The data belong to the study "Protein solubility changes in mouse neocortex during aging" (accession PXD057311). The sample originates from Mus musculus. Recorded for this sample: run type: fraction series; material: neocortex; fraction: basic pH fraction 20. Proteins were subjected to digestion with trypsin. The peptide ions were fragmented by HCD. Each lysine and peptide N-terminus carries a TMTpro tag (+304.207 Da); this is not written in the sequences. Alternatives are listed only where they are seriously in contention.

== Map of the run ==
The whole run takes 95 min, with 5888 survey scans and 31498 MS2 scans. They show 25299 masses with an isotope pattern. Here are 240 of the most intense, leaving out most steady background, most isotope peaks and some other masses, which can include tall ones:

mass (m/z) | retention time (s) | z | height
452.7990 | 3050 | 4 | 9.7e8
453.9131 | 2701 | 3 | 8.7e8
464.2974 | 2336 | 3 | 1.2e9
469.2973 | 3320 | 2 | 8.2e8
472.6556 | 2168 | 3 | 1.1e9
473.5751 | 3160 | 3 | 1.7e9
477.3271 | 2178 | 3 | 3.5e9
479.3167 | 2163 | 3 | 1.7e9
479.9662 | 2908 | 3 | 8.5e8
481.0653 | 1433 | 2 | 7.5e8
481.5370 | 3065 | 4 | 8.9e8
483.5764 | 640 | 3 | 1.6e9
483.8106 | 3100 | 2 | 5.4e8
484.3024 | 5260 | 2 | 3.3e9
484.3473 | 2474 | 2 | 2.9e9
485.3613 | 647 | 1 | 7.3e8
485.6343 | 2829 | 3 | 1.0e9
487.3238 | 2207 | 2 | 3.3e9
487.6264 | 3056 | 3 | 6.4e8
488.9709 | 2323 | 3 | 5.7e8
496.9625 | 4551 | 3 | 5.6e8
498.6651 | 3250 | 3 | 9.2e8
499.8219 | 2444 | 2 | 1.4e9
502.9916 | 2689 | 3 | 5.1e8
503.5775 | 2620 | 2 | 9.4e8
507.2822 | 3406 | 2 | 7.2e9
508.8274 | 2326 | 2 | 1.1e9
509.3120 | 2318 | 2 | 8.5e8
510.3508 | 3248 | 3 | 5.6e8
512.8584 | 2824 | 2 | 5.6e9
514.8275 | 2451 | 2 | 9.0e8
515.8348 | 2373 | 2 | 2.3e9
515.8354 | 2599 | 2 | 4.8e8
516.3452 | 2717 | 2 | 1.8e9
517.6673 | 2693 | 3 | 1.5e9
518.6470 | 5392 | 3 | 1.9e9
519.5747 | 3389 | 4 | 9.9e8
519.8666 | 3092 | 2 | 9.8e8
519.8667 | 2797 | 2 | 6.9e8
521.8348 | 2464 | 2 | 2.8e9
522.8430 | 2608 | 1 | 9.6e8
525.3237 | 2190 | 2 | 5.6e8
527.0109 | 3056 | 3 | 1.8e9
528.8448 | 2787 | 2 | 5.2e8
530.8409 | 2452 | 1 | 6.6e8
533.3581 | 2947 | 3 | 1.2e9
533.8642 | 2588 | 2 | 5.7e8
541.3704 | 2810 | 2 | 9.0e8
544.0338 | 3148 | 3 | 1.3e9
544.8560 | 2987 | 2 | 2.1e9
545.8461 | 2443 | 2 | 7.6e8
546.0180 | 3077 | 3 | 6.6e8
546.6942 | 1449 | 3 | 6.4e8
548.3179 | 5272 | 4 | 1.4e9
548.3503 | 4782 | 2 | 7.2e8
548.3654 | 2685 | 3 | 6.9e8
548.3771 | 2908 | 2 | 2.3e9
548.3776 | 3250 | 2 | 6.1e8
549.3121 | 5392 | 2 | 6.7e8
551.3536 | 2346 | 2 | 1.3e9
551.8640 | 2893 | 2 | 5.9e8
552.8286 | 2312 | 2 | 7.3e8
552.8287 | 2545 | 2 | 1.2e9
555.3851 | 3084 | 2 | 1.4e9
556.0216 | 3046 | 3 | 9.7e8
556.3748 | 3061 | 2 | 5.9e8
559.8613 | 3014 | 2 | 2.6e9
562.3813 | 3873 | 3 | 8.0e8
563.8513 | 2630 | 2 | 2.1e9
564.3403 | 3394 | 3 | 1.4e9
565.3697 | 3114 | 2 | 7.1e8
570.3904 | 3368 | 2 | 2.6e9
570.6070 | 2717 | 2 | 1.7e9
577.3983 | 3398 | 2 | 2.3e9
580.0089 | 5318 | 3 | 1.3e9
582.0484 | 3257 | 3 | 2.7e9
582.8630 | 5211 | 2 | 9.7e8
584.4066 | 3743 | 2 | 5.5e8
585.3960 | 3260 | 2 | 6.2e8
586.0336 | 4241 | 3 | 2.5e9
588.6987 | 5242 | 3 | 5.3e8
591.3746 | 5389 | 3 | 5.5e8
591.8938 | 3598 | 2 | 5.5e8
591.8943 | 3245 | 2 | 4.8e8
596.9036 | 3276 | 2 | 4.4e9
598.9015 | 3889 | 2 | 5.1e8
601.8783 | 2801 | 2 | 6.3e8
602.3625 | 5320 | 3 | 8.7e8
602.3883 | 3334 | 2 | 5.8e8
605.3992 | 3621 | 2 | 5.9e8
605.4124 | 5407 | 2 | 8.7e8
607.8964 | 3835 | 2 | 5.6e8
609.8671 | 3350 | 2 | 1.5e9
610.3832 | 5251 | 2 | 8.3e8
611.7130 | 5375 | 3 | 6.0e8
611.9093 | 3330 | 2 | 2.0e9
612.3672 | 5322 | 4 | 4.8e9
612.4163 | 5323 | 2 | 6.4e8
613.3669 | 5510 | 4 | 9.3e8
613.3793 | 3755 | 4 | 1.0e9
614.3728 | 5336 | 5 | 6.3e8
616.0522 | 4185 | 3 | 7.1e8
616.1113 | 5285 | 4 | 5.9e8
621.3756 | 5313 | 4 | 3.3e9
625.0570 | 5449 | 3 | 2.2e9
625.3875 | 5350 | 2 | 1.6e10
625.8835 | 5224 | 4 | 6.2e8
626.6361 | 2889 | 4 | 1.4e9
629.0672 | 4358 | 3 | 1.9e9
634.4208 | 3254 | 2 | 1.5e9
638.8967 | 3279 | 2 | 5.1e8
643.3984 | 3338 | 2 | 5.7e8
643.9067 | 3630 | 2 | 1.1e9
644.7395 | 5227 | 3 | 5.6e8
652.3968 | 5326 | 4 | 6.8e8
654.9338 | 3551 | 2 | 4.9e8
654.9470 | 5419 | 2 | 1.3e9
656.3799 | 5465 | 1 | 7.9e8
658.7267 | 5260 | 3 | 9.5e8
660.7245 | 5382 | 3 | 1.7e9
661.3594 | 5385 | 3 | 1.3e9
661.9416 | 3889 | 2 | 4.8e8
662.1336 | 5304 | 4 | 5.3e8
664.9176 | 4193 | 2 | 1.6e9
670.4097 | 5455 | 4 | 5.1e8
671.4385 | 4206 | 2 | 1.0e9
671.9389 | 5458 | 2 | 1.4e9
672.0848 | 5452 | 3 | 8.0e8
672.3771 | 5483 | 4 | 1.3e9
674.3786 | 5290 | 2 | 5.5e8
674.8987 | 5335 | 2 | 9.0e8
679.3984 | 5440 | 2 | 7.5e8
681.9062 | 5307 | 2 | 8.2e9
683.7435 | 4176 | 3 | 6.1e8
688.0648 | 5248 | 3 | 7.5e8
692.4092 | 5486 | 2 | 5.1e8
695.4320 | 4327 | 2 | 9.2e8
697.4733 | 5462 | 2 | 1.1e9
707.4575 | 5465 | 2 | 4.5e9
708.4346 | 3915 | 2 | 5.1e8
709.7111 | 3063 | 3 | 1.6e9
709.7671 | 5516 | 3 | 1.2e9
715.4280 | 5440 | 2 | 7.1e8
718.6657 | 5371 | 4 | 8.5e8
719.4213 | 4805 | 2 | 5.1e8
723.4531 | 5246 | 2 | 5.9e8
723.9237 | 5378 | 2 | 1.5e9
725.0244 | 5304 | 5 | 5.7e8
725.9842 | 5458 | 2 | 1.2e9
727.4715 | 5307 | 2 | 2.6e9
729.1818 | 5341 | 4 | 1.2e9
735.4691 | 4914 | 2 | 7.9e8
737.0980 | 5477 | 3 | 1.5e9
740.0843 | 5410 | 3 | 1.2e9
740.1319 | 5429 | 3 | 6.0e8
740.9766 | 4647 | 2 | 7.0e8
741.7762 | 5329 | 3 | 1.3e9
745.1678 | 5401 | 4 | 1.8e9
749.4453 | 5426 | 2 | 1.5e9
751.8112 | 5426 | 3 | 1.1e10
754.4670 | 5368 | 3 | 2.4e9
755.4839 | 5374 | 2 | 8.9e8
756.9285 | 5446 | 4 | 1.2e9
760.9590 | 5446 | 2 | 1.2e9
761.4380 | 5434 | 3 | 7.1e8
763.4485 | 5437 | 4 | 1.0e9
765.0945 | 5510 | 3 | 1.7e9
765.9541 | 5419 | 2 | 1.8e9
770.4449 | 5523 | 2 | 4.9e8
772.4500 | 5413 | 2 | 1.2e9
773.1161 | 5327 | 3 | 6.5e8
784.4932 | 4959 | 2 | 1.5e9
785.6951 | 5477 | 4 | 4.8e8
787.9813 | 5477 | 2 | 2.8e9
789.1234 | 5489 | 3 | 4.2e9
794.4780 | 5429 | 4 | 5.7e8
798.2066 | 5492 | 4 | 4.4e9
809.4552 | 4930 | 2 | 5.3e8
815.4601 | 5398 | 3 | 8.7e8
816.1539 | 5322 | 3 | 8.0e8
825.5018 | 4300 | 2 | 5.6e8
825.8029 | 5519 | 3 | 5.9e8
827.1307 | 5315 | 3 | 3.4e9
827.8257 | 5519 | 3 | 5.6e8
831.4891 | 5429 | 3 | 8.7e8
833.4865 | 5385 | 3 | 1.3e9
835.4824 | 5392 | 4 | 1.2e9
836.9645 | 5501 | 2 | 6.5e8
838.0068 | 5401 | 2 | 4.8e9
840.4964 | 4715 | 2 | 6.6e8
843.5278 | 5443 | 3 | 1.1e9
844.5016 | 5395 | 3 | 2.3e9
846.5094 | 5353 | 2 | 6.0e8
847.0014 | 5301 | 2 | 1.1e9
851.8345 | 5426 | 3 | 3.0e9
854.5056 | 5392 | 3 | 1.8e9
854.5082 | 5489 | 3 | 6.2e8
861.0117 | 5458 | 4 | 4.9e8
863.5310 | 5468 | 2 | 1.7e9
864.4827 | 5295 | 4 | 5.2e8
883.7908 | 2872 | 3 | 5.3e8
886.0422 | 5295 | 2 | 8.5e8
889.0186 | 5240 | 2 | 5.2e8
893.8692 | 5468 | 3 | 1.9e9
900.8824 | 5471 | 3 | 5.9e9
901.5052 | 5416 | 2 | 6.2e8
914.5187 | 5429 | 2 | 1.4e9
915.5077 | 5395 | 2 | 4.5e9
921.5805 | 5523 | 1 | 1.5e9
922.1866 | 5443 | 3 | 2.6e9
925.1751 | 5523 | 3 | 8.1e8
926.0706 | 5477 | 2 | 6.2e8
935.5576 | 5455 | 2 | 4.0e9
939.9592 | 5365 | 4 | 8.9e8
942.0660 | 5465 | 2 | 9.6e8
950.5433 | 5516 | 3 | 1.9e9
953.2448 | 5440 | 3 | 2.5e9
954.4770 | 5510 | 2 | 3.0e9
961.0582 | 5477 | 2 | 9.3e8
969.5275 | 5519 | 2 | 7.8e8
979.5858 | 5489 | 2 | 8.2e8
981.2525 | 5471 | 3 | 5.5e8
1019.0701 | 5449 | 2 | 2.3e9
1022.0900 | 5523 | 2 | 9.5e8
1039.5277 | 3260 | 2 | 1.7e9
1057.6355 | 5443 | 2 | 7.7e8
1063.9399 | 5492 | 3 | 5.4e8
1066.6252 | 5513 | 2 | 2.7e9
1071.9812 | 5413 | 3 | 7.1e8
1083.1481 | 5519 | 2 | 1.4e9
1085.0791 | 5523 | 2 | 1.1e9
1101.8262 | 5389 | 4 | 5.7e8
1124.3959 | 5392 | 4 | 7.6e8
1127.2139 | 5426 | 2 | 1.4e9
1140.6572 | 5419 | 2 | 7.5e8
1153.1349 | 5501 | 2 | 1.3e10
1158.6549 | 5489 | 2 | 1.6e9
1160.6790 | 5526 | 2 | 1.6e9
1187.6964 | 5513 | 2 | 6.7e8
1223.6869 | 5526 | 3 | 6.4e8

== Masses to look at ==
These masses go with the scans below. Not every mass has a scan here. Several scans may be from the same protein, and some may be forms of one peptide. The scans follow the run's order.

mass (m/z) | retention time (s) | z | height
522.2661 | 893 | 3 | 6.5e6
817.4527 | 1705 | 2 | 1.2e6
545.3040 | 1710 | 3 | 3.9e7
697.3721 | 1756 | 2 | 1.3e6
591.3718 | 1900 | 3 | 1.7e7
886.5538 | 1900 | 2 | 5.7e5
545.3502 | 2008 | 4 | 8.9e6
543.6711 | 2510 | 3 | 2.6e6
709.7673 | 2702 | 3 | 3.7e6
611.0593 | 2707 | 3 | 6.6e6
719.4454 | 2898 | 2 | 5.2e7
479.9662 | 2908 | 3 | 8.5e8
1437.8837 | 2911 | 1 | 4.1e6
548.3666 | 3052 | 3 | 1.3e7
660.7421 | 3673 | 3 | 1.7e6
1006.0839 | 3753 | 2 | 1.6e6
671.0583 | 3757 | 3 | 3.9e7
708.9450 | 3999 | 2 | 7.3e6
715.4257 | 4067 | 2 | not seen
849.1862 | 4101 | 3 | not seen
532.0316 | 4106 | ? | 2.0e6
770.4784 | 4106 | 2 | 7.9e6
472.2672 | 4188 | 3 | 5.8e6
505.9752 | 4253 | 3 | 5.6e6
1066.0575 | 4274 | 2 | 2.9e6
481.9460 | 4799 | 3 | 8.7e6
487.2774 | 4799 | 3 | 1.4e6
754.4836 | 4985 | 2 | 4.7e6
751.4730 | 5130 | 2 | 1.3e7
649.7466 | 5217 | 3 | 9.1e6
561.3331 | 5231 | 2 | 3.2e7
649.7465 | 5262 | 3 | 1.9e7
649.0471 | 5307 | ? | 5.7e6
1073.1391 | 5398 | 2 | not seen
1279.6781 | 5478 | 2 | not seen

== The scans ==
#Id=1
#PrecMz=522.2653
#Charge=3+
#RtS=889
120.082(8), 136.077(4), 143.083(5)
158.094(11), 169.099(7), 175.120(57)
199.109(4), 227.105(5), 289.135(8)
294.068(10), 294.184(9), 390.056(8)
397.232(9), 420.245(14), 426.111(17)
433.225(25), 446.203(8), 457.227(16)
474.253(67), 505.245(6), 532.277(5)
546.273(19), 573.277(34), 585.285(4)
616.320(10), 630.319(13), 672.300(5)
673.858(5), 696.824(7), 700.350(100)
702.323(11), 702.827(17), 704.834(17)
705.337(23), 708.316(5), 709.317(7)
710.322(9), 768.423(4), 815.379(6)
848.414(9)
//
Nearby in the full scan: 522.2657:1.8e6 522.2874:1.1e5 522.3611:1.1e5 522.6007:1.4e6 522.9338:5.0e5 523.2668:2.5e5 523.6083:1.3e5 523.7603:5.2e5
Peaks accounted for:
y1 +R: 175.120
y4 +PAM: 474.253
y6 +PE: 700.350
y7 +D: 815.379
y10^2 +SSR: 573.277
b1 +D: 420.245
b5^2: 433.225
b7^2 +PE: 546.273
b9^2 +PA: 630.319
y1-NH3: 158.094
y2-NH3: 289.135
y4-NH3: 457.227
y5-H2O: 585.285
b5-NH3: 848.414
internal PA: 169.099
internal PE-CO: 199.109
internal PE: 227.105
internal SSRD: 446.203
ID: DSSRDPEPAMR 0.99
From: ADP-ribosylation factor GTPase-activating protein 3 (Arfgap3, Q9D8S3)

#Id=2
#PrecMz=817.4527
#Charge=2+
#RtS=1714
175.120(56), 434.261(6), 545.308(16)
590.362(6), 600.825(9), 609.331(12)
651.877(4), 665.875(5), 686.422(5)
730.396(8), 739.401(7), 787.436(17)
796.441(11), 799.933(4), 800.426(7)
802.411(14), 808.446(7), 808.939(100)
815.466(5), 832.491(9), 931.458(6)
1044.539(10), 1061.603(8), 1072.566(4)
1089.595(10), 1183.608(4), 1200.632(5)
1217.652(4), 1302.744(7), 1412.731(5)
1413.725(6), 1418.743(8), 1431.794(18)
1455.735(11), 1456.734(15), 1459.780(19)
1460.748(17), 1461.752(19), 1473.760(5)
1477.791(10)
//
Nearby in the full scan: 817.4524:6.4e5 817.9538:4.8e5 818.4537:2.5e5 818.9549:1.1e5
Peaks accounted for:
y1 +R: 175.120
y4 +QLE: 545.308
y6 +QE: 802.411
y7 +E: 931.458
y8 +L: 1044.539
y9 +R: 1200.632
y9^2: 600.825
b1 +E: 434.261
b2 +R: 590.362
b4 +LE: 832.491
b6 +QE: 1089.595
b7 +Q: 1217.652
b7^2: 609.331
b8^2 +L: 665.875
b9 +E: 1459.780
b9^2: 730.396
y9-NH3: 1183.608
b3-NH3: 686.422
b4-NH3: 815.466
b6-NH3: 1072.566
a6: 1061.603
a9: 1431.794
parent-H2O^2: 808.446
parent-NH3^2: 808.939
ID: ERLEQEQLER 0.99
From: Protein enabled homolog (Enah, Q03173)

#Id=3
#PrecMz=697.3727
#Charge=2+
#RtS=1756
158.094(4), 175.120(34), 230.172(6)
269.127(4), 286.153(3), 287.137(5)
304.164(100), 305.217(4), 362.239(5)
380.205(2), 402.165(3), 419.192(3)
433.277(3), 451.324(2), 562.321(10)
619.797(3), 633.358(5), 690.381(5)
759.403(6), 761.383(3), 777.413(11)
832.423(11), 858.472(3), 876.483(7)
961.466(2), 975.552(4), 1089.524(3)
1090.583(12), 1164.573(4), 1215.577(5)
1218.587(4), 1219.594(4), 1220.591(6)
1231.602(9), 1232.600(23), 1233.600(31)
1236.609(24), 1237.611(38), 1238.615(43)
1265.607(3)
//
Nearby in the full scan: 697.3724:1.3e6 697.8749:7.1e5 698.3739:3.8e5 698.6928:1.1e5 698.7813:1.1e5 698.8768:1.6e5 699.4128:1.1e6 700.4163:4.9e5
Peaks accounted for:
y1 +R: 175.120
y2 +E: 304.164
y3 +D: 419.192
y7: 761.383
y8 +A: 832.423
y9 +E: 961.466
b1 +G: 362.239
b2 +A: 433.277
b3 +E: 562.321
b4 +A: 633.358
b5 +G: 690.381
b6 +S: 777.413
b7 +V: 876.483
b8 +V: 975.552
b9 +D: 1090.583
y1-NH3: 158.094
y2-H2O: 286.153
y2-NH3: 287.137
y3-NH3: 402.165
b6-H2O: 759.403
b7-H2O: 858.472
cleaved tag: 305.217
ID: GAEAGSVVDER 0.99
From: Ribitol 5-phosphate transferase FKRP (Fkrp, Q8CG64)

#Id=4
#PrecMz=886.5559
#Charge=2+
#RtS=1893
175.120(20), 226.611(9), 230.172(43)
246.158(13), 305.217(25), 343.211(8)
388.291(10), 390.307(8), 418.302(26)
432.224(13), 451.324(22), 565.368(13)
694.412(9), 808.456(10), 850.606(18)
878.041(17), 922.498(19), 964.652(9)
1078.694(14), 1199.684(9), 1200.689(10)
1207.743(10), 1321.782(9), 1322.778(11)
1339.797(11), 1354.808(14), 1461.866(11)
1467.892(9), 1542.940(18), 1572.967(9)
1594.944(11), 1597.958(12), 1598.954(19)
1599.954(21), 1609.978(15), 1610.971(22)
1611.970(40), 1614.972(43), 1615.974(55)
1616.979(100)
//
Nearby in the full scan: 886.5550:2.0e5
Peaks accounted for:
y1 +K: 451.324
y2 +N: 565.368
y3 +E: 694.412
y4 +N: 808.456
y5 +N: 922.498
y6 +K: 1354.808
b1 +I: 418.302
b2 +K: 850.606
b3 +N: 964.652
b4 +N: 1078.694
b5 +E: 1207.743
b6 +N: 1321.782
a1: 390.307
parent-NH3^2: 878.041
cleaved tag: 305.217
b6+i: 1322.778
ID: IKNNENK 0.99
From: mRNA cap guanine-N(7) methyltransferase (Rnmt, Q9D0L8)

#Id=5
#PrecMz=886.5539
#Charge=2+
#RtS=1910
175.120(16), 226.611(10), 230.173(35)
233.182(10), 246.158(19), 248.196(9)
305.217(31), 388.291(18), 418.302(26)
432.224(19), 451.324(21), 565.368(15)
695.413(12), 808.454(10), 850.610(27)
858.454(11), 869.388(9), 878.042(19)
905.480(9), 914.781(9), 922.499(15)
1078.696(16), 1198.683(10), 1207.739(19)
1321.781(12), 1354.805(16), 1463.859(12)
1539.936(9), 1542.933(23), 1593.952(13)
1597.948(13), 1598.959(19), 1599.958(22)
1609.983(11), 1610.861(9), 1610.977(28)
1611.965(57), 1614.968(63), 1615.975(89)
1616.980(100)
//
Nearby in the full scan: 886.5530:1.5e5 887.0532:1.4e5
Same precursor as scan 4 and at about the same time. Recurring here: scan 4's b4, b5, b6, y1, y2, y4, y5 and y6.
Peaks accounted for:
y1 +K: 451.324
y2 +N: 565.368
y4 +NE: 808.454
y5 +N: 922.499
y6 +K: 1354.805
b1 +I: 418.302
b2 +K: 850.610
b4 +NN: 1078.696
b5 +E: 1207.739
b6 +N: 1321.781
y5-NH3: 905.480
parent-NH3^2: 878.042
cleaved tag: 305.217
ID: IKNNENK 0.99
From: mRNA cap guanine-N(7) methyltransferase (Rnmt, Q9D0L8)

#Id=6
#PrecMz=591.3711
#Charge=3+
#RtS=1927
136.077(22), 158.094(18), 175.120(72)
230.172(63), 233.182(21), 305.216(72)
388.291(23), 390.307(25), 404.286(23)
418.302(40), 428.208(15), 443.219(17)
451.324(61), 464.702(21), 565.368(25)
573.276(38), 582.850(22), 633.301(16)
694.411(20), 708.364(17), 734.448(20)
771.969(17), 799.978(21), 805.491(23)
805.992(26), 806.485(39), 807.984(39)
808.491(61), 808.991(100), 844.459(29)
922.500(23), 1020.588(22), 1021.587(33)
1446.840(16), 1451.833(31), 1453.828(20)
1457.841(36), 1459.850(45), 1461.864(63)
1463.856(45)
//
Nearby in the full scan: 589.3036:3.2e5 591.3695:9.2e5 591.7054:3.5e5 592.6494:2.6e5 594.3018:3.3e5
Same neutral mass as scan 5, at another charge and at about the same time. Recurring here: scan 5's b1, y1, y2 and y5.
Peaks accounted for:
y1 +K: 451.324
y2 +N: 565.368
y3 +E: 694.411
y5 +NN: 922.500
b1 +I: 418.302
a1: 390.307
cleaved tag: 305.216
ID: IKNNENK 0.90
From: mRNA cap guanine-N(7) methyltransferase (Rnmt, Q9D0L8)

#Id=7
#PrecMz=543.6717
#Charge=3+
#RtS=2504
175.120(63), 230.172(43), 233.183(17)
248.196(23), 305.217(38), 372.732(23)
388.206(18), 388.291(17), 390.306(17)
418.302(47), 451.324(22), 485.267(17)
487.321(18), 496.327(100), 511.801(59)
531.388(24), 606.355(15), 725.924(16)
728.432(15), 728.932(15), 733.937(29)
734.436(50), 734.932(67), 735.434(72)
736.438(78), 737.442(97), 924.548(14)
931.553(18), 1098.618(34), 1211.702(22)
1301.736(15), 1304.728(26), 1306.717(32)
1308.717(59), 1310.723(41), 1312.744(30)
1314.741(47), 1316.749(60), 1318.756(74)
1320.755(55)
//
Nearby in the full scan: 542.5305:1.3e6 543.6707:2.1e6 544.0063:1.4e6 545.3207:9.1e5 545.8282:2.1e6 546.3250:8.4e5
Peaks accounted for:
y1 +R: 175.120
y5: 924.548
y7 +SS: 1098.618
y8 +L: 1211.702
y8^2: 606.355
b1 +L: 418.302
b2 +L: 531.388
a1: 390.306
cleaved tag: 305.217
ID: LLSSSETKR 0.98
From: Metastasis-associated protein MTA1 (Mta1, Q8K4B0)

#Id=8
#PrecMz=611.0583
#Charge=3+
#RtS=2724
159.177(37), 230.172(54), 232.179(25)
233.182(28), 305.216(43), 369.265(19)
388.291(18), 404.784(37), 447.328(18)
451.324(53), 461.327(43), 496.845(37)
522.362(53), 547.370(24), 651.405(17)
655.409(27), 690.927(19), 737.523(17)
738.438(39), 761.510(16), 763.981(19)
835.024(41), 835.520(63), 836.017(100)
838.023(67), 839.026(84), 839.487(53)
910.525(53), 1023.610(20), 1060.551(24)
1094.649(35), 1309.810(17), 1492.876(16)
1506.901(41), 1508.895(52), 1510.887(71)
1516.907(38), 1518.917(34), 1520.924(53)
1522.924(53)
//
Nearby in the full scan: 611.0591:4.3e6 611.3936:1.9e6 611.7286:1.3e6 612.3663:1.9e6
Peaks accounted for:
y1 +K: 451.324
y2 +A: 522.362
y3 +E: 651.405
y4 +S: 738.438
y5 +T: 839.487
y6 +A: 910.525
y7 +L: 1023.610
y8 +A: 1094.649
b1 +K: 737.523
b1^2: 369.265
b2^2 +A: 404.784
b3^2 +L: 461.327
b4^2 +A: 496.845
b5^2 +T: 547.370
b7 +SE: 1309.810
b7^2: 655.409
b8^2 +A: 690.927
cleaved tag: 305.216
ID: KALATSEAK 0.99
From: ARF GTPase-activating protein GIT1 (Git1, Q68FF6)

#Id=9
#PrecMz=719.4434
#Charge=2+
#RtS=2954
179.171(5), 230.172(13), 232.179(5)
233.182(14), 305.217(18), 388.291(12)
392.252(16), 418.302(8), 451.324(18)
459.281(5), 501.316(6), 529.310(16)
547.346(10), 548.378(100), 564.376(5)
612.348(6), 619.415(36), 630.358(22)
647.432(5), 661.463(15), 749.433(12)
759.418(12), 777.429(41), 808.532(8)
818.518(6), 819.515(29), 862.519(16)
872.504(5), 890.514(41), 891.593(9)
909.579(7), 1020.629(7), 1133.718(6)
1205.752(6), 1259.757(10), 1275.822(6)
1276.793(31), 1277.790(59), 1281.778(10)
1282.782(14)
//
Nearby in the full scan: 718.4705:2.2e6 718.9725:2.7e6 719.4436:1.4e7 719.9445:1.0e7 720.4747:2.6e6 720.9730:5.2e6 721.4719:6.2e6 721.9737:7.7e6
Peaks accounted for:
y1 +K: 451.324
y2 +P: 548.378
y3 +L: 661.463
y4 +F: 808.532
y5 +T: 909.579
b1 +S: 392.252
b2 +H: 529.310
b3 +T: 630.358
b4 +F: 777.429
b5 +L: 890.514
b3-H2O: 612.348
b4-H2O: 759.418
b5-H2O: 872.504
a2: 501.316
a4: 749.433
a5: 862.519
cleaved tag: 305.217
ID: SHTFLPK 0.99
From: 2',3'-cyclic-nucleotide 3'-phosphodiesterase (Cnp, P16330)

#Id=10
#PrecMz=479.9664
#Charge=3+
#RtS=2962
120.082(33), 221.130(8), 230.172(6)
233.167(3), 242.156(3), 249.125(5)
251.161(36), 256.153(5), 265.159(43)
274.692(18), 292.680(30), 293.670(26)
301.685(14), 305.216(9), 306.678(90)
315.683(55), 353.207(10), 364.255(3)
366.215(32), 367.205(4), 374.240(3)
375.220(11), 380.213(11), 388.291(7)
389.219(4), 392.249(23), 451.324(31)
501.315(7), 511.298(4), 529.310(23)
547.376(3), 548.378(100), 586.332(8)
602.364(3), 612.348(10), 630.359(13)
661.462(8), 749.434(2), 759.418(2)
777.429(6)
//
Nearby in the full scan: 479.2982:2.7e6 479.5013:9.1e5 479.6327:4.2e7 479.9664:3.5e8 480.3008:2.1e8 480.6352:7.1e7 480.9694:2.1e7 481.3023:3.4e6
The same neutral mass as scan 9, at another charge and at about the same time. The peaks in common include scan 9's b1, b2, b3, b4, y1, y2 and y3.
Peaks accounted for:
y1 +K: 451.324
y2 +P: 548.378
y2^2: 274.692
y3 +L: 661.462
b1 +S: 392.249
b2 +H: 529.310
b2^2: 265.159
b3 +T: 630.359
b3^2: 315.683
b4 +F: 777.429
b4^2: 389.219
b2-H2O: 511.298
b2-H2O^2: 256.153
b3-H2O: 612.348
b3-H2O^2: 306.678
b4-H2O: 759.418
b4-H2O^2: 380.213
a1: 364.255
a2: 501.315
a3: 602.364
a4: 749.434
internal TF-CO: 221.130
internal TF: 249.125
imm F: 120.082
cleaved tag: 305.216
ID: SHTFLPK 0.99
From: 2',3'-cyclic-nucleotide 3'-phosphodiesterase (Cnp, P16330)

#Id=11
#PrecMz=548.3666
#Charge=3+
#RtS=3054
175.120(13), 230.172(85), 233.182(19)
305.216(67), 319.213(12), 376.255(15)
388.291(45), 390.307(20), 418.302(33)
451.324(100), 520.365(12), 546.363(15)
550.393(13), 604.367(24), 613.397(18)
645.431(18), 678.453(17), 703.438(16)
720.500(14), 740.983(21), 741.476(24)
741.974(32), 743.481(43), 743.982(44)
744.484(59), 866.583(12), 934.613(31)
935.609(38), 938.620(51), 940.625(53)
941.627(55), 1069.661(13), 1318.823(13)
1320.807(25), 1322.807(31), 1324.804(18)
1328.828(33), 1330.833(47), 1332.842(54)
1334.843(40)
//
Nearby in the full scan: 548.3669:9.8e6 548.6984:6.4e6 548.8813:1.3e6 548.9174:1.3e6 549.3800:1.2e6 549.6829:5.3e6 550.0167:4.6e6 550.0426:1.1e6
Peaks accounted for:
y1 +K: 451.324
y4^2 +VGK: 520.365
y6^2 +GE: 613.397
b1 +I: 418.302
b3 +GE: 604.367
b4 +V: 703.438
a1: 390.307
cleaved tag: 305.216
ID: IGEVGKK 0.90
From: TBC1 domain family member 9B (Tbc1d9b, Q5SVR0)

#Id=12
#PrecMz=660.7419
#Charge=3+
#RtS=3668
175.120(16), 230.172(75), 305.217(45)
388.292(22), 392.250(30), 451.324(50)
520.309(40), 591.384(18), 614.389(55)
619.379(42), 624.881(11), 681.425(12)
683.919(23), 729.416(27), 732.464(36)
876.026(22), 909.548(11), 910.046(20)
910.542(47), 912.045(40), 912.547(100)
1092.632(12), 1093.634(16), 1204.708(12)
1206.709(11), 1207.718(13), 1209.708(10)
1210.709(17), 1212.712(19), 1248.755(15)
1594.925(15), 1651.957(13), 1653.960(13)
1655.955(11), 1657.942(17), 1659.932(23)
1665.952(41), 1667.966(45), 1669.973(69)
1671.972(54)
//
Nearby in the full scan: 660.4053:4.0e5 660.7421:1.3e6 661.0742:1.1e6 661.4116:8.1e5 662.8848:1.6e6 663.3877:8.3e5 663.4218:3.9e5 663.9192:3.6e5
Peaks accounted for:
y1 +K: 451.324
y2 +Y: 614.389
y3 +D: 729.416
y5 +SK: 1248.755
y5^2: 624.881
y6^2 +L: 681.425
b1 +S: 392.250
b2 +Q: 520.309
b3 +V: 619.379
b4 +L: 732.464
b7^2 +SKD: 683.919
a3: 591.384
cleaved tag: 305.217
ID: SQVLSKDYK 0.99
From: Phosphatidylinositol transfer protein alpha isoform (Pitpna, P53810)

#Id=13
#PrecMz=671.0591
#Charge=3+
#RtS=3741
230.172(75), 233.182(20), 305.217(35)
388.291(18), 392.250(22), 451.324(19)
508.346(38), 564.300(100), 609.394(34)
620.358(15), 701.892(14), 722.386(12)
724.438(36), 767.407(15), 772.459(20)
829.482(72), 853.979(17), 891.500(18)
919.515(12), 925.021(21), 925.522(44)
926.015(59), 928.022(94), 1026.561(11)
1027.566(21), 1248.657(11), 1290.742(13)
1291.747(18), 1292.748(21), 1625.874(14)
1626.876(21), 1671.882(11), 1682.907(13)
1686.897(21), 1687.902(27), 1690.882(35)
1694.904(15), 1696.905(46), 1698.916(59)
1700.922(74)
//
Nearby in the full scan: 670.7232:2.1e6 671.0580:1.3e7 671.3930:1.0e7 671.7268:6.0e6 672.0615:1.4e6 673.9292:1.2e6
Peaks accounted for:
y1 +K: 451.324
y2 +G: 508.346
y3 +T: 609.394
y4 +Y: 772.459
y5 +G: 829.482
y7^2 +WK: 724.438
b1 +S: 392.250
b3 +GD: 564.300
b6^2 +WKG: 620.358
b7^2 +Y: 701.892
cleaved tag: 305.217
ID: SGDWKGYTGK 0.99
From: Glucose-6-phosphate isomerase (Gpi, P06745)

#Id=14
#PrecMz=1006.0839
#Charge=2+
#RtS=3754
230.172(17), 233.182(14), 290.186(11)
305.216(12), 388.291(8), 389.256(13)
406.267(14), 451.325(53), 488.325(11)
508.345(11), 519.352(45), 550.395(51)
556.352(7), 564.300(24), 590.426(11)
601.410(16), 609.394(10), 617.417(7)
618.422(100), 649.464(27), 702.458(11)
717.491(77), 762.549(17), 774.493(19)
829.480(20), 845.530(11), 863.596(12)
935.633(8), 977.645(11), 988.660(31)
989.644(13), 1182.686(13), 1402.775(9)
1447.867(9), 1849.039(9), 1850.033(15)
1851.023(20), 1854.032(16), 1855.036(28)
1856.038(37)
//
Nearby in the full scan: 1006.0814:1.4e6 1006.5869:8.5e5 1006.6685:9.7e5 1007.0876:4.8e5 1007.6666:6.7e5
Same neutral mass as scan 13, in a different charge state and at about the same time. Recurring here: scan 13's b3, y1, y2, y3 and y5.
Peaks accounted for:
y1 +K: 451.325
y2 +G: 508.345
y3 +T: 609.394
y5 +GY: 829.480
y7 +WK: 1447.867
b3 +SGD: 564.300
b5 +WK: 1182.686
b7 +GY: 1402.775
cleaved tag: 305.216
ID: SGDWKGYTGK 0.99
From: Glucose-6-phosphate isomerase (Gpi, P06745)

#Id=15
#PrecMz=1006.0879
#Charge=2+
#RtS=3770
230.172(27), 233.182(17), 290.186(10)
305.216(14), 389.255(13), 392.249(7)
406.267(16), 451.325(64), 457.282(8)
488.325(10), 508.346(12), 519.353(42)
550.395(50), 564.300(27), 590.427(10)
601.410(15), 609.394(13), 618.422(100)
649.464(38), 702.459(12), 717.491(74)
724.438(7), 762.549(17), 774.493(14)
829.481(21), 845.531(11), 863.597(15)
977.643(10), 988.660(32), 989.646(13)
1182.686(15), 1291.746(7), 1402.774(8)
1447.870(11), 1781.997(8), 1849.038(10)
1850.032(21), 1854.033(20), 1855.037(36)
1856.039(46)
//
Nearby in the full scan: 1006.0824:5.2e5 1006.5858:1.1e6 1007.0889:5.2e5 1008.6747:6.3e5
The same neutral mass as scan 13, at another charge and at about the same time. Recurring here: scan 13's b1, b3, y1, y2, y3, y5 and y7^2.
Peaks accounted for:
y1 +K: 451.325
y2 +G: 508.346
y3 +T: 609.394
y5 +GY: 829.481
y7 +WK: 1447.870
y7^2: 724.438
b1 +S: 392.249
b3 +GD: 564.300
b5 +WK: 1182.686
b7 +GY: 1402.774
cleaved tag: 305.216
ID: SGDWKGYTGK 0.99
From: Glucose-6-phosphate isomerase (Gpi, P06745)

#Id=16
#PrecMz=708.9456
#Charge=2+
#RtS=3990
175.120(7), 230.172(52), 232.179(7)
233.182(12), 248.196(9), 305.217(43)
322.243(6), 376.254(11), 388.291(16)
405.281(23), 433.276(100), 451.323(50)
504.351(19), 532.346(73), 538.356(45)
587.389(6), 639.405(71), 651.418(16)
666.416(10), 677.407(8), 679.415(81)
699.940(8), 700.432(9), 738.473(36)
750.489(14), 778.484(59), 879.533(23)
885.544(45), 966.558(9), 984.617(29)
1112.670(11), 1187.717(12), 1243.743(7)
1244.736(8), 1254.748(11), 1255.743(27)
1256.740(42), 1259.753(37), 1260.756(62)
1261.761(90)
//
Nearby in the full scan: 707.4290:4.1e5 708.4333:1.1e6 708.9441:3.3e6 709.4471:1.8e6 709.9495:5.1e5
Peaks accounted for:
y1 +K: 451.323
y2 +S: 538.356
y3 +T: 639.405
y4 +V: 738.473
y5 +F: 885.544
y6 +V: 984.617
b1 +Q: 433.276
b2 +V: 532.346
b3 +F: 679.415
b4 +V: 778.484
b5 +T: 879.533
b6 +S: 966.558
a1: 405.281
a2: 504.351
a3: 651.418
a4: 750.489
parent-H2O^2: 699.940
parent-NH3^2: 700.432
cleaved tag: 305.217
ID: QVFVTSK 0.99
From: Low-density lipoprotein receptor-related protein 1B (Lrp1b, Q9JI18) (or a close relative)

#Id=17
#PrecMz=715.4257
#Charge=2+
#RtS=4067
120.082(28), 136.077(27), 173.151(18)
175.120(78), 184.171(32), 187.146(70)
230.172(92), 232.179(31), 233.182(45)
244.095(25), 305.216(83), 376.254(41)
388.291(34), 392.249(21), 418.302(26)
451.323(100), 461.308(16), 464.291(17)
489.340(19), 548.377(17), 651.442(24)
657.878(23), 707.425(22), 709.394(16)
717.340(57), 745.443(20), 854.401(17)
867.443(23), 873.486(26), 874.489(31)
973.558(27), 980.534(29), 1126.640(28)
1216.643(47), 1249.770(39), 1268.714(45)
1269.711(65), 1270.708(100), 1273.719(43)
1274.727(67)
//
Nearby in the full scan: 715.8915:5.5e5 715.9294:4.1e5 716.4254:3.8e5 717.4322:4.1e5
Peaks accounted for:
y1 +K: 451.323
y3 +SL: 651.442
b1 +S: 392.249
cleaved tag: 305.216
ID: SSWNSLK 0.90
From: Voltage-dependent T-type calcium channel subunit alpha (Cacna1i, E9Q7P2)

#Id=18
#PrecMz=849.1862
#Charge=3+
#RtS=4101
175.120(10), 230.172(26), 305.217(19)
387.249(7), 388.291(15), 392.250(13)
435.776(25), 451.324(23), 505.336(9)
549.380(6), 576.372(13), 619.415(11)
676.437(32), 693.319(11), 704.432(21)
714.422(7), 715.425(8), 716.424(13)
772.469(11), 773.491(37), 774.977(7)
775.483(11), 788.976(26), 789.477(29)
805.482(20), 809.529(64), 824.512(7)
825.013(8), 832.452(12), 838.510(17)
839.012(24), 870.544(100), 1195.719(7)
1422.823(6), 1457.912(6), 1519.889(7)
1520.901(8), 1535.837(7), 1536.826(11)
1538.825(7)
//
Peaks accounted for:
y1 +K: 451.324
y3 +PA: 619.415
y4 +G: 676.437
y5 +P: 773.491
y5^2: 387.249
y6 +P: 870.544
y6^2: 435.776
b1 +S: 392.250
b2 +L: 505.336
b3 +A: 576.372
b4 +Q: 704.432
b5 +T: 805.482
b10^2: 788.976
b11^2 +V: 838.510
internal PGQGK: 772.469
cleaved tag: 305.217
b10^2+i: 789.477
b11^2+i: 839.012
ID: SLAQTPGQGKVPPGPAK 0.99
From: Protein piccolo (Pclo, Q9QYX7)

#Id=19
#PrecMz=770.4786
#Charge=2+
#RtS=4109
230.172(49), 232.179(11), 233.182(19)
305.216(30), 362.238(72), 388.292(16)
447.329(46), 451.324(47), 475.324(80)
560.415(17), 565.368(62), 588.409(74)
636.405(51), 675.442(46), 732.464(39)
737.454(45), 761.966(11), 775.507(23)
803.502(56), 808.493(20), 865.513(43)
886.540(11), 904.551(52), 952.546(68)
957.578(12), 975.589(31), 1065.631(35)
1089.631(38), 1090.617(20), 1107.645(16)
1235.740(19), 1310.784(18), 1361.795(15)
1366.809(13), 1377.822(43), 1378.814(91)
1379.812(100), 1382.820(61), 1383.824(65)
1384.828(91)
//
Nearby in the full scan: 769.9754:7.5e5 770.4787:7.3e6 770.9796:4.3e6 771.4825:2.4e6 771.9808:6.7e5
Peaks accounted for:
y1 +K: 451.324
y2 +N: 565.368
y3 +A: 636.405
y4 +T: 737.454
y5 +A: 808.493
y6 +G: 865.513
y7 +S: 952.546
y8 +L: 1065.631
b1 +G: 362.238
b2 +I: 475.324
b3 +L: 588.409
b4 +S: 675.442
b5 +G: 732.464
b6 +A: 803.502
b7 +T: 904.551
b8 +A: 975.589
b9 +N: 1089.631
b7-H2O: 886.540
b8-H2O: 957.578
a2: 447.329
a3: 560.415
a6: 775.507
parent-NH3^2: 761.966
cleaved tag: 305.216
ID: GILSGATANK 0.99
From: Probable thioesterase PNKD (Pnkd, Q69ZP3)

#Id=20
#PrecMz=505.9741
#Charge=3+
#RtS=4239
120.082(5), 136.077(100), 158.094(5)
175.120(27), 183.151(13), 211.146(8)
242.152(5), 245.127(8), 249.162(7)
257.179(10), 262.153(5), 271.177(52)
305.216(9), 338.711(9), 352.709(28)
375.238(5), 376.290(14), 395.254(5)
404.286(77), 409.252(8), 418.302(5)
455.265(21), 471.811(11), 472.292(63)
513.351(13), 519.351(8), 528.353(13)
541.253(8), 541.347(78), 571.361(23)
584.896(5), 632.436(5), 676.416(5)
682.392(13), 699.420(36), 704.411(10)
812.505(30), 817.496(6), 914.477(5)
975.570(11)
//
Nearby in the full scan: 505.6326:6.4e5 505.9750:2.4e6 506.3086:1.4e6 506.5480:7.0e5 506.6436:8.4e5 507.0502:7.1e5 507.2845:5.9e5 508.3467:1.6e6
Peaks accounted for:
y1 +R: 175.120
y2 +S: 262.153
y3 +L: 375.238
y4 +P: 472.292
y5 +V: 571.361
y6 +Q: 699.420
y7 +L: 812.505
y8 +Y: 975.570
b1 +V: 404.286
b2 +H: 541.347
b2^2: 271.177
b3 +Y: 704.411
b3^2: 352.709
b4 +L: 817.496
b4^2: 409.252
y1-NH3: 158.094
y2-NH3: 245.127
y4-NH3: 455.265
y6-NH3: 682.392
a1: 376.290
a2: 513.351
a3: 676.416
internal PL-CO: 183.151
internal PL: 211.146
internal LQ: 242.152
imm Y: 136.077
cleaved tag: 305.216
ID: VHYLQVPLSR 0.99
From: Probable G-protein coupled receptor 162 (Gpr162, Q3UN16)

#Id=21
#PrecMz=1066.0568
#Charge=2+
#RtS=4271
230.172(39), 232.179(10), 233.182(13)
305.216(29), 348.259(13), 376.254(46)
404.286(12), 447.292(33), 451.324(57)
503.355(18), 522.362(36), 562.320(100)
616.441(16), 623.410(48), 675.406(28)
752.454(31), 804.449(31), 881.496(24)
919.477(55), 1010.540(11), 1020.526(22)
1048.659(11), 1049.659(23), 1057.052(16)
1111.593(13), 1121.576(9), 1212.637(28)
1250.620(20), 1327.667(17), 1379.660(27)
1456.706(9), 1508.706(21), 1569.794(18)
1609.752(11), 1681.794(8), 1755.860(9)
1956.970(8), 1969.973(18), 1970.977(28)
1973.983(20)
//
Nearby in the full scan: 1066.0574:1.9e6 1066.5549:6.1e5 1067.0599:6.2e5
Peaks accounted for:
y1 +K: 451.324
y2 +A: 522.362
y3 +T: 623.410
y4 +E: 752.454
y5 +E: 881.496
y6 +E: 1010.540
y7 +T: 1111.593
y8 +T: 1212.637
y9 +D: 1327.667
y10 +E: 1456.706
y11 +L: 1569.794
y13 +AD: 1755.860
b1 +A: 376.254
b2 +A: 447.292
b3 +D: 562.320
b4 +L: 675.406
b5 +E: 804.449
b6 +D: 919.477
b7 +T: 1020.526
b8 +T: 1121.576
b9 +E: 1250.620
b10 +E: 1379.660
b11 +E: 1508.706
b12 +T: 1609.752
a1: 348.259
parent-H2O^2: 1057.052
cleaved tag: 305.216
ID: AADLEDTTEEETAK 0.99
From: SRSF protein kinase 2 (Srpk2, O54781)

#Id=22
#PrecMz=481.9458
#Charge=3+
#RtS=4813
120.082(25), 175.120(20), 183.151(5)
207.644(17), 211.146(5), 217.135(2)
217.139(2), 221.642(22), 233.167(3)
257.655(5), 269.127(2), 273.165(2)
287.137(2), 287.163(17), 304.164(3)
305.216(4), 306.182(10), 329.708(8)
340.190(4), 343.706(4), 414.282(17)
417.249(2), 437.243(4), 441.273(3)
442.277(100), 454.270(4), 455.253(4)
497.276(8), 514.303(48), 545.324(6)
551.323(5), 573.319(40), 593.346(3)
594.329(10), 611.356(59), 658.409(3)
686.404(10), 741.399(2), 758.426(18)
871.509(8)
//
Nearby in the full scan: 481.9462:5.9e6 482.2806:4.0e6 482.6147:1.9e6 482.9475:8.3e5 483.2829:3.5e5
Peaks accounted for:
y1 +R: 175.120
y2 +E: 304.164
y3 +L: 417.249
y4 +P: 514.303
y4^2: 257.655
y5 +P: 611.356
y5^2: 306.182
y6 +F: 758.426
y7 +L: 871.509
b1 +H: 442.277
b1^2: 221.642
b2 +M: 573.319
b2^2: 287.163
b3 +L: 686.404
b3^2: 343.706
y2-NH3: 287.137
y4-NH3: 497.276
y5-H2O: 593.346
y5-NH3: 594.329
y6-NH3: 741.399
a1: 414.282
a2: 545.324
a3: 658.409
internal PL-CO: 183.151
internal PL: 211.146
internal PLE: 340.190
internal PPLE: 437.243
imm F: 120.082
cleaved tag: 305.216
ID: HMLFPPLER 0.99
From: Probable G-protein coupled receptor 162 (Gpr162, Q3UN16)

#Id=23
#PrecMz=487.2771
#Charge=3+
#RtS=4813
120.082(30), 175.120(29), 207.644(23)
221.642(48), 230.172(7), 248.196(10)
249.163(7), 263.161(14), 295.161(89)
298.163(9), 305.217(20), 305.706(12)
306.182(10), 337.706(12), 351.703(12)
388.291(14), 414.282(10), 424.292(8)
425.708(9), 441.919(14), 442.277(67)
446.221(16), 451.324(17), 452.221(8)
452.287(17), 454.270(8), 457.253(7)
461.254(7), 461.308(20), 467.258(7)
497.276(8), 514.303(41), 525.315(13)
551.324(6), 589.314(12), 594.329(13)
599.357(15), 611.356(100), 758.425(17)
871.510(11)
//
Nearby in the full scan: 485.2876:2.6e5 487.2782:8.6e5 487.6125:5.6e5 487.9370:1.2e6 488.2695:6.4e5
Against scan 22, this peptide measures about 15.99 Da heavier. The peaks in common include scan 22's b1, b1^2, y1, y4, y5, y5^2, y6 and y7. Moved by the same mass, divided by the ion's charge: that scan's b2 to 589.314, b2^2 to 295.161, b3^2 to 351.703.
Peaks accounted for:
y1 +R: 175.120
y4 +PLE: 514.303
y5 +P: 611.356
y5^2: 306.182
y6 +F: 758.425
y7 +L: 871.510
b1 +H: 442.277
b1^2: 221.642
b2 +M[+15.9949]: 589.314
b2^2: 295.161
b3^2 +L: 351.703
y4-NH3: 497.276
y5-NH3: 594.329
b2-CH4SO: 525.315
a1: 414.282
imm F: 120.082
cleaved tag: 305.217
ID: HM[+15.9949]LFPPLER 0.99
From: Probable G-protein coupled receptor 162 (Gpr162, Q3UN16)

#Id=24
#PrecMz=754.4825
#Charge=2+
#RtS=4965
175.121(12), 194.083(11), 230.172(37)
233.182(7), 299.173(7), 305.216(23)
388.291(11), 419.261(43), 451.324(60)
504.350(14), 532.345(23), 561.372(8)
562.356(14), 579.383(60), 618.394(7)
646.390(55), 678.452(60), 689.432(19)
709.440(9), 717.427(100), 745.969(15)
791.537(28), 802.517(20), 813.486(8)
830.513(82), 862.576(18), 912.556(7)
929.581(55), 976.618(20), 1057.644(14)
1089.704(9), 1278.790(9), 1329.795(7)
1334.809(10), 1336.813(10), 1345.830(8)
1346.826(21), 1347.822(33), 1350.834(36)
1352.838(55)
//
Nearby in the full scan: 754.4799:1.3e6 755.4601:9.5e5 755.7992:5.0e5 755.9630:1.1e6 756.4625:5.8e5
Peaks accounted for:
y1 +K: 451.324
y2 +Q: 579.383
y3 +V: 678.452
y4 +I: 791.537
y5 +A: 862.576
y6 +N: 976.618
y7 +L: 1089.704
b1 +N: 419.261
b2 +L: 532.345
b3 +N: 646.390
b4 +A: 717.427
b5 +I: 830.513
b6 +V: 929.581
b7 +Q: 1057.644
y2-H2O: 561.372
y2-NH3: 562.356
b5-NH3: 813.486
b6-NH3: 912.556
a2: 504.350
a3: 618.394
a4: 689.432
a5: 802.517
parent-NH3^2: 745.969
internal LNA: 299.173
cleaved tag: 305.216
ID: NLNAIVQK 0.99
From: Coronin-1A (Coro1a, O89053)

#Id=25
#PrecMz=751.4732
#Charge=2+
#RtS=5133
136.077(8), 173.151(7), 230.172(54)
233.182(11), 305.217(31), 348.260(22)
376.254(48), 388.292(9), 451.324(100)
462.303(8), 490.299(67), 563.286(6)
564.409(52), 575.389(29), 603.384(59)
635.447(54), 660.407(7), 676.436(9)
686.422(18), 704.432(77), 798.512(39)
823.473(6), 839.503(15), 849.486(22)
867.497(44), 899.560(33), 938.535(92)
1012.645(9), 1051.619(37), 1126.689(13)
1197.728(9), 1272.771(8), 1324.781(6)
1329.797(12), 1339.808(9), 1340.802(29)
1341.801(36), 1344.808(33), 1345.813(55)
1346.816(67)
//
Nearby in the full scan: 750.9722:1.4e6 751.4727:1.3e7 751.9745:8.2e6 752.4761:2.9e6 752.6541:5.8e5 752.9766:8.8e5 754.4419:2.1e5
Peaks accounted for:
y1 +K: 451.324
y2 +I: 564.409
y3 +A: 635.447
y4 +Y: 798.512
y5 +T: 899.560
y6 +L: 1012.645
y7 +N: 1126.689
b1 +A: 376.254
b2 +N: 490.299
b3 +L: 603.384
b4 +T: 704.432
b5 +Y: 867.497
b6 +A: 938.535
b7 +I: 1051.619
b4-H2O: 686.422
b5-H2O: 849.486
a1: 348.260
a2: 462.303
a3: 575.389
a4: 676.436
a5: 839.503
imm Y: 136.077
cleaved tag: 305.217
ID: ANLTYAIK 0.99
From: Translation initiation factor eIF2B subunit alpha (Eif2b1, Q99LC8)

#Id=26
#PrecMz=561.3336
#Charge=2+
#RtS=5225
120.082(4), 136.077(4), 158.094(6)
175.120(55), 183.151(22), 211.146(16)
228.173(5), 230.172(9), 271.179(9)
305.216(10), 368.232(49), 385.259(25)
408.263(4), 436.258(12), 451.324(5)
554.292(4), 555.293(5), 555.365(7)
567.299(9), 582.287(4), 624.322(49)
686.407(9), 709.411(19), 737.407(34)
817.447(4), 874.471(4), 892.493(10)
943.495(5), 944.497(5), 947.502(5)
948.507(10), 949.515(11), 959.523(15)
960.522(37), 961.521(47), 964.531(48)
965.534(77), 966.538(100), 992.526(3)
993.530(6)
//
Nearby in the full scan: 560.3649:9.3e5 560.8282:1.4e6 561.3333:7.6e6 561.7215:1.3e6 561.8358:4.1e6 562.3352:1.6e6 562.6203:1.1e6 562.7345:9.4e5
Peaks accounted for:
y1 +R: 175.120
y3 +PI: 385.259
y5 +GI: 555.365
y6 +M: 686.407
b1 +M: 436.258
b2 +M: 567.299
b3 +G: 624.322
b4 +I: 737.407
y1-NH3: 158.094
y2-NH3: 271.179
y3-NH3: 368.232
a1: 408.263
a4: 709.411
cleaved tag: 305.216
ID: MMGIPIR 0.98
From: Threonine synthase-like 1 (Thnsl1, Q8BH55)

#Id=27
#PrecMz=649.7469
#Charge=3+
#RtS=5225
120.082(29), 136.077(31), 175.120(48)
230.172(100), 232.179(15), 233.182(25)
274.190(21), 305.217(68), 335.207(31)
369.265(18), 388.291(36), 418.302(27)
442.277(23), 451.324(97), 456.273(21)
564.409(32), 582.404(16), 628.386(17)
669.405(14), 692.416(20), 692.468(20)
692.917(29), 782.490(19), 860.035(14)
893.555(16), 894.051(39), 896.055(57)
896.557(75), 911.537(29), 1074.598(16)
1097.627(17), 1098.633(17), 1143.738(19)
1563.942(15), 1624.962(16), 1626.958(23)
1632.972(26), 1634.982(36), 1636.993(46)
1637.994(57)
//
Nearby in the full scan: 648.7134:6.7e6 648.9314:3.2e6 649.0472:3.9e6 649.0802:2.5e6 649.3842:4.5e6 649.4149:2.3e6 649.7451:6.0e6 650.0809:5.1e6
Peaks accounted for:
y1 +K: 451.324
y2 +L: 564.409
y3 +Q: 692.468
y6 +FEE: 1097.627
b1^2 +K: 369.265
b5^2: 628.386
b6^2 +Q: 692.416
imm F: 120.082
cleaved tag: 305.217
b6^2+i: 692.917
y6+i: 1098.633
ID: KLFEEQLK 0.99
From: Tyrosine-protein phosphatase non-receptor type 23 (Ptpn23, Q6PB44)

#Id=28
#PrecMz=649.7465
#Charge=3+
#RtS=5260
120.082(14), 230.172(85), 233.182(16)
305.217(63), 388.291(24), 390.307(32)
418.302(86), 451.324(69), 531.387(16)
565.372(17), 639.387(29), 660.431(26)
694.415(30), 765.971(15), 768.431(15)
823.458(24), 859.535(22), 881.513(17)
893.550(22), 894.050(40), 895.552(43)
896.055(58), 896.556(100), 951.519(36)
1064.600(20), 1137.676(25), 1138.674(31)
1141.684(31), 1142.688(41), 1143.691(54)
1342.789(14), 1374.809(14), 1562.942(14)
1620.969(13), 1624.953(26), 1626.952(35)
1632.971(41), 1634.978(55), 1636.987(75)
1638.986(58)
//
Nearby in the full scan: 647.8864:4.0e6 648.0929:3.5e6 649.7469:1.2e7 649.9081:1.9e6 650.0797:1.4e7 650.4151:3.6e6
Peaks accounted for:
y1 +K: 451.324
b1 +L: 418.302
b2 +F: 565.372
b3 +E: 694.415
b4 +E: 823.458
b5 +Q: 951.519
b6 +L: 1064.600
a1: 390.307
imm F: 120.082
cleaved tag: 305.217
ID: LFEEQLKK 0.99
From: Tyrosine-protein phosphatase non-receptor type 23 (Ptpn23, Q6PB44)

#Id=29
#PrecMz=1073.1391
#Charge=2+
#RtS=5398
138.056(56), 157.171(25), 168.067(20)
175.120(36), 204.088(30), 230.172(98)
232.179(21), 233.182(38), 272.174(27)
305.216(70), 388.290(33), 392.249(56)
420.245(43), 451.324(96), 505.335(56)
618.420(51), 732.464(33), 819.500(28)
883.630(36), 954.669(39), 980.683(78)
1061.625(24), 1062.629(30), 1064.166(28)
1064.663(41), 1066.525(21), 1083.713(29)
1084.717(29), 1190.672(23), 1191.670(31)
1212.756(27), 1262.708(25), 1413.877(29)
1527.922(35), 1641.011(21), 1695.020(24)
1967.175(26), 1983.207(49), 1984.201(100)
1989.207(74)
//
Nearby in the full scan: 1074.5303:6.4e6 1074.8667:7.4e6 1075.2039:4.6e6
Peaks accounted for:
y1 +K: 451.324
y2 +K: 883.630
y3 +P: 980.683
b1 +D: 420.245
b6: 1066.525
a1: 392.249
cleaved tag: 305.216
ID: DSFPWEVPKK 0.99
From: S-adenosylmethionine synthase isoform type-2 (Mat2a, Q3THS6)

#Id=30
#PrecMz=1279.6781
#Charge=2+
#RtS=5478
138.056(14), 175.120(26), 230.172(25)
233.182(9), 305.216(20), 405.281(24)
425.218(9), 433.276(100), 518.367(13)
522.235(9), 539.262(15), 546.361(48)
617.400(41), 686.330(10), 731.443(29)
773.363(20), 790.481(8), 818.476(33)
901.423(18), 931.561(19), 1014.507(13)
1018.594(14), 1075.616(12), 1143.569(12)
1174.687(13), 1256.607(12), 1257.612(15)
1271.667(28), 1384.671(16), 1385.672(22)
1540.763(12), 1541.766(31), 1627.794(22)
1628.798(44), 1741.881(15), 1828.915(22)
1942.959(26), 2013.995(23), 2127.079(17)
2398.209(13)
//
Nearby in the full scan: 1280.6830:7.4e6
Peaks accounted for:
y1 +R: 175.120
y3 +SY: 425.218
y4 +N: 539.262
y5 +F: 686.330
y6 +S: 773.363
y7 +Q: 901.423
y8 +L: 1014.507
y10 +NQ: 1256.607
y11 +Q: 1384.671
y13 +GV: 1540.763
y14 +S: 1627.794
b1 +Q: 433.276
b2 +L: 546.361
b3 +A: 617.400
b4 +N: 731.443
b5 +S: 818.476
b6 +L: 931.561
b7 +S: 1018.594
b8 +G: 1075.616
b9 +V: 1174.687
y4-NH3: 522.235
a1: 405.281
a2: 518.367
a5: 790.481
cleaved tag: 305.216
y10+i: 1257.612
y11+i: 1385.672
ID: QLANSLSGVQNQLQSFNSYR 0.99
From: Spectrin beta chain (Sptbn2, Q68FG2)

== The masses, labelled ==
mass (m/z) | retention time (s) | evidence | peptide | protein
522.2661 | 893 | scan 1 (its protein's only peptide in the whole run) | DSSRDPEPAMR | Arfgap3 (rests on one peptide)
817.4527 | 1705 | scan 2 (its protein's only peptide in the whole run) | ERLEQEQLER | Enah (rests on one peptide)
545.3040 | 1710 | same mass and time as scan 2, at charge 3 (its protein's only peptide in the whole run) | ERLEQEQLER | Enah (rests on one peptide)
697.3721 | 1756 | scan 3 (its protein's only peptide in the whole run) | GAEAGSVVDER | Fkrp (rests on one peptide)
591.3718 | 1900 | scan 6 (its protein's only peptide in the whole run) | IKNNENK | Rnmt (rests on one peptide)
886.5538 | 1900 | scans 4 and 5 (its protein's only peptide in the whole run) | IKNNENK | Rnmt (rests on one peptide)
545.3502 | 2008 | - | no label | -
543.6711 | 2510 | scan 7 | LLSSSETKR | Mta1
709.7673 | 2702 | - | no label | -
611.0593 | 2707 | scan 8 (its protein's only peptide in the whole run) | KALATSEAK | Git1 (rests on one peptide)
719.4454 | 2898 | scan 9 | SHTFLPK | Cnp
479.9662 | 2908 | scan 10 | SHTFLPK | Cnp
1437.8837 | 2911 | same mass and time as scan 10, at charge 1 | SHTFLPK | Cnp
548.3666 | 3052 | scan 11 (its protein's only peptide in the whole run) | IGEVGKK | Tbc1d9b (rests on one peptide)
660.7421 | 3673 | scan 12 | SQVLSKDYK | Pitpna
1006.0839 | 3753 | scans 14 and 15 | SGDWKGYTGK | Gpi
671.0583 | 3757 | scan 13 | SGDWKGYTGK | Gpi
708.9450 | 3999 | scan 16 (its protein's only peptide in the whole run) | QVFVTSK | Lrp1b (or a close relative) (rests on one peptide)
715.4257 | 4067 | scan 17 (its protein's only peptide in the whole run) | SSWNSLK | Cacna1i (rests on one peptide)
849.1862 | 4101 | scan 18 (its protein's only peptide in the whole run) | SLAQTPGQGKVPPGPAK | Pclo (rests on one peptide)
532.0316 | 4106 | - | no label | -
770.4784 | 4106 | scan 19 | GILSGATANK | Pnkd
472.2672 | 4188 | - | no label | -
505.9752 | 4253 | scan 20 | VHYLQVPLSR | Gpr162
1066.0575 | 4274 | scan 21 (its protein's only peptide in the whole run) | AADLEDTTEEETAK | Srpk2 (rests on one peptide)
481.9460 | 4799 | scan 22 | HMLFPPLER | Gpr162
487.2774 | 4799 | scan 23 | HM[+15.9949]LFPPLER | Gpr162
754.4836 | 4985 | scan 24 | NLNAIVQK | Coro1a
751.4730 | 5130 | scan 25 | ANLTYAIK | Eif2b1
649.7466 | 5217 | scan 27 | KLFEEQLK | Ptpn23
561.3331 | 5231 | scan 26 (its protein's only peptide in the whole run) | MMGIPIR | Thnsl1 (rests on one peptide)
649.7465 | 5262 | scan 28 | LFEEQLKK | Ptpn23
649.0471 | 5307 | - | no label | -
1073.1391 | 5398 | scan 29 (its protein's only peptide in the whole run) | DSFPWEVPKK | Mat2a (rests on one peptide)
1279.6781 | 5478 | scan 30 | QLANSLSGVQNQLQSFNSYR | Sptbn2

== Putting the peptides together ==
- Scans 20, 22 and 23: 2 peptides of Probable G-protein coupled receptor 162 (Gpr162, Q3UN16). These scans cover residues 392-410 of its 588 residues.
- Scans 27 and 28: 2 peptides of Tyrosine-protein phosphatase non-receptor type 23 (Ptpn23, Q6PB44). These scans cover residues 602-610 of its 1692 residues.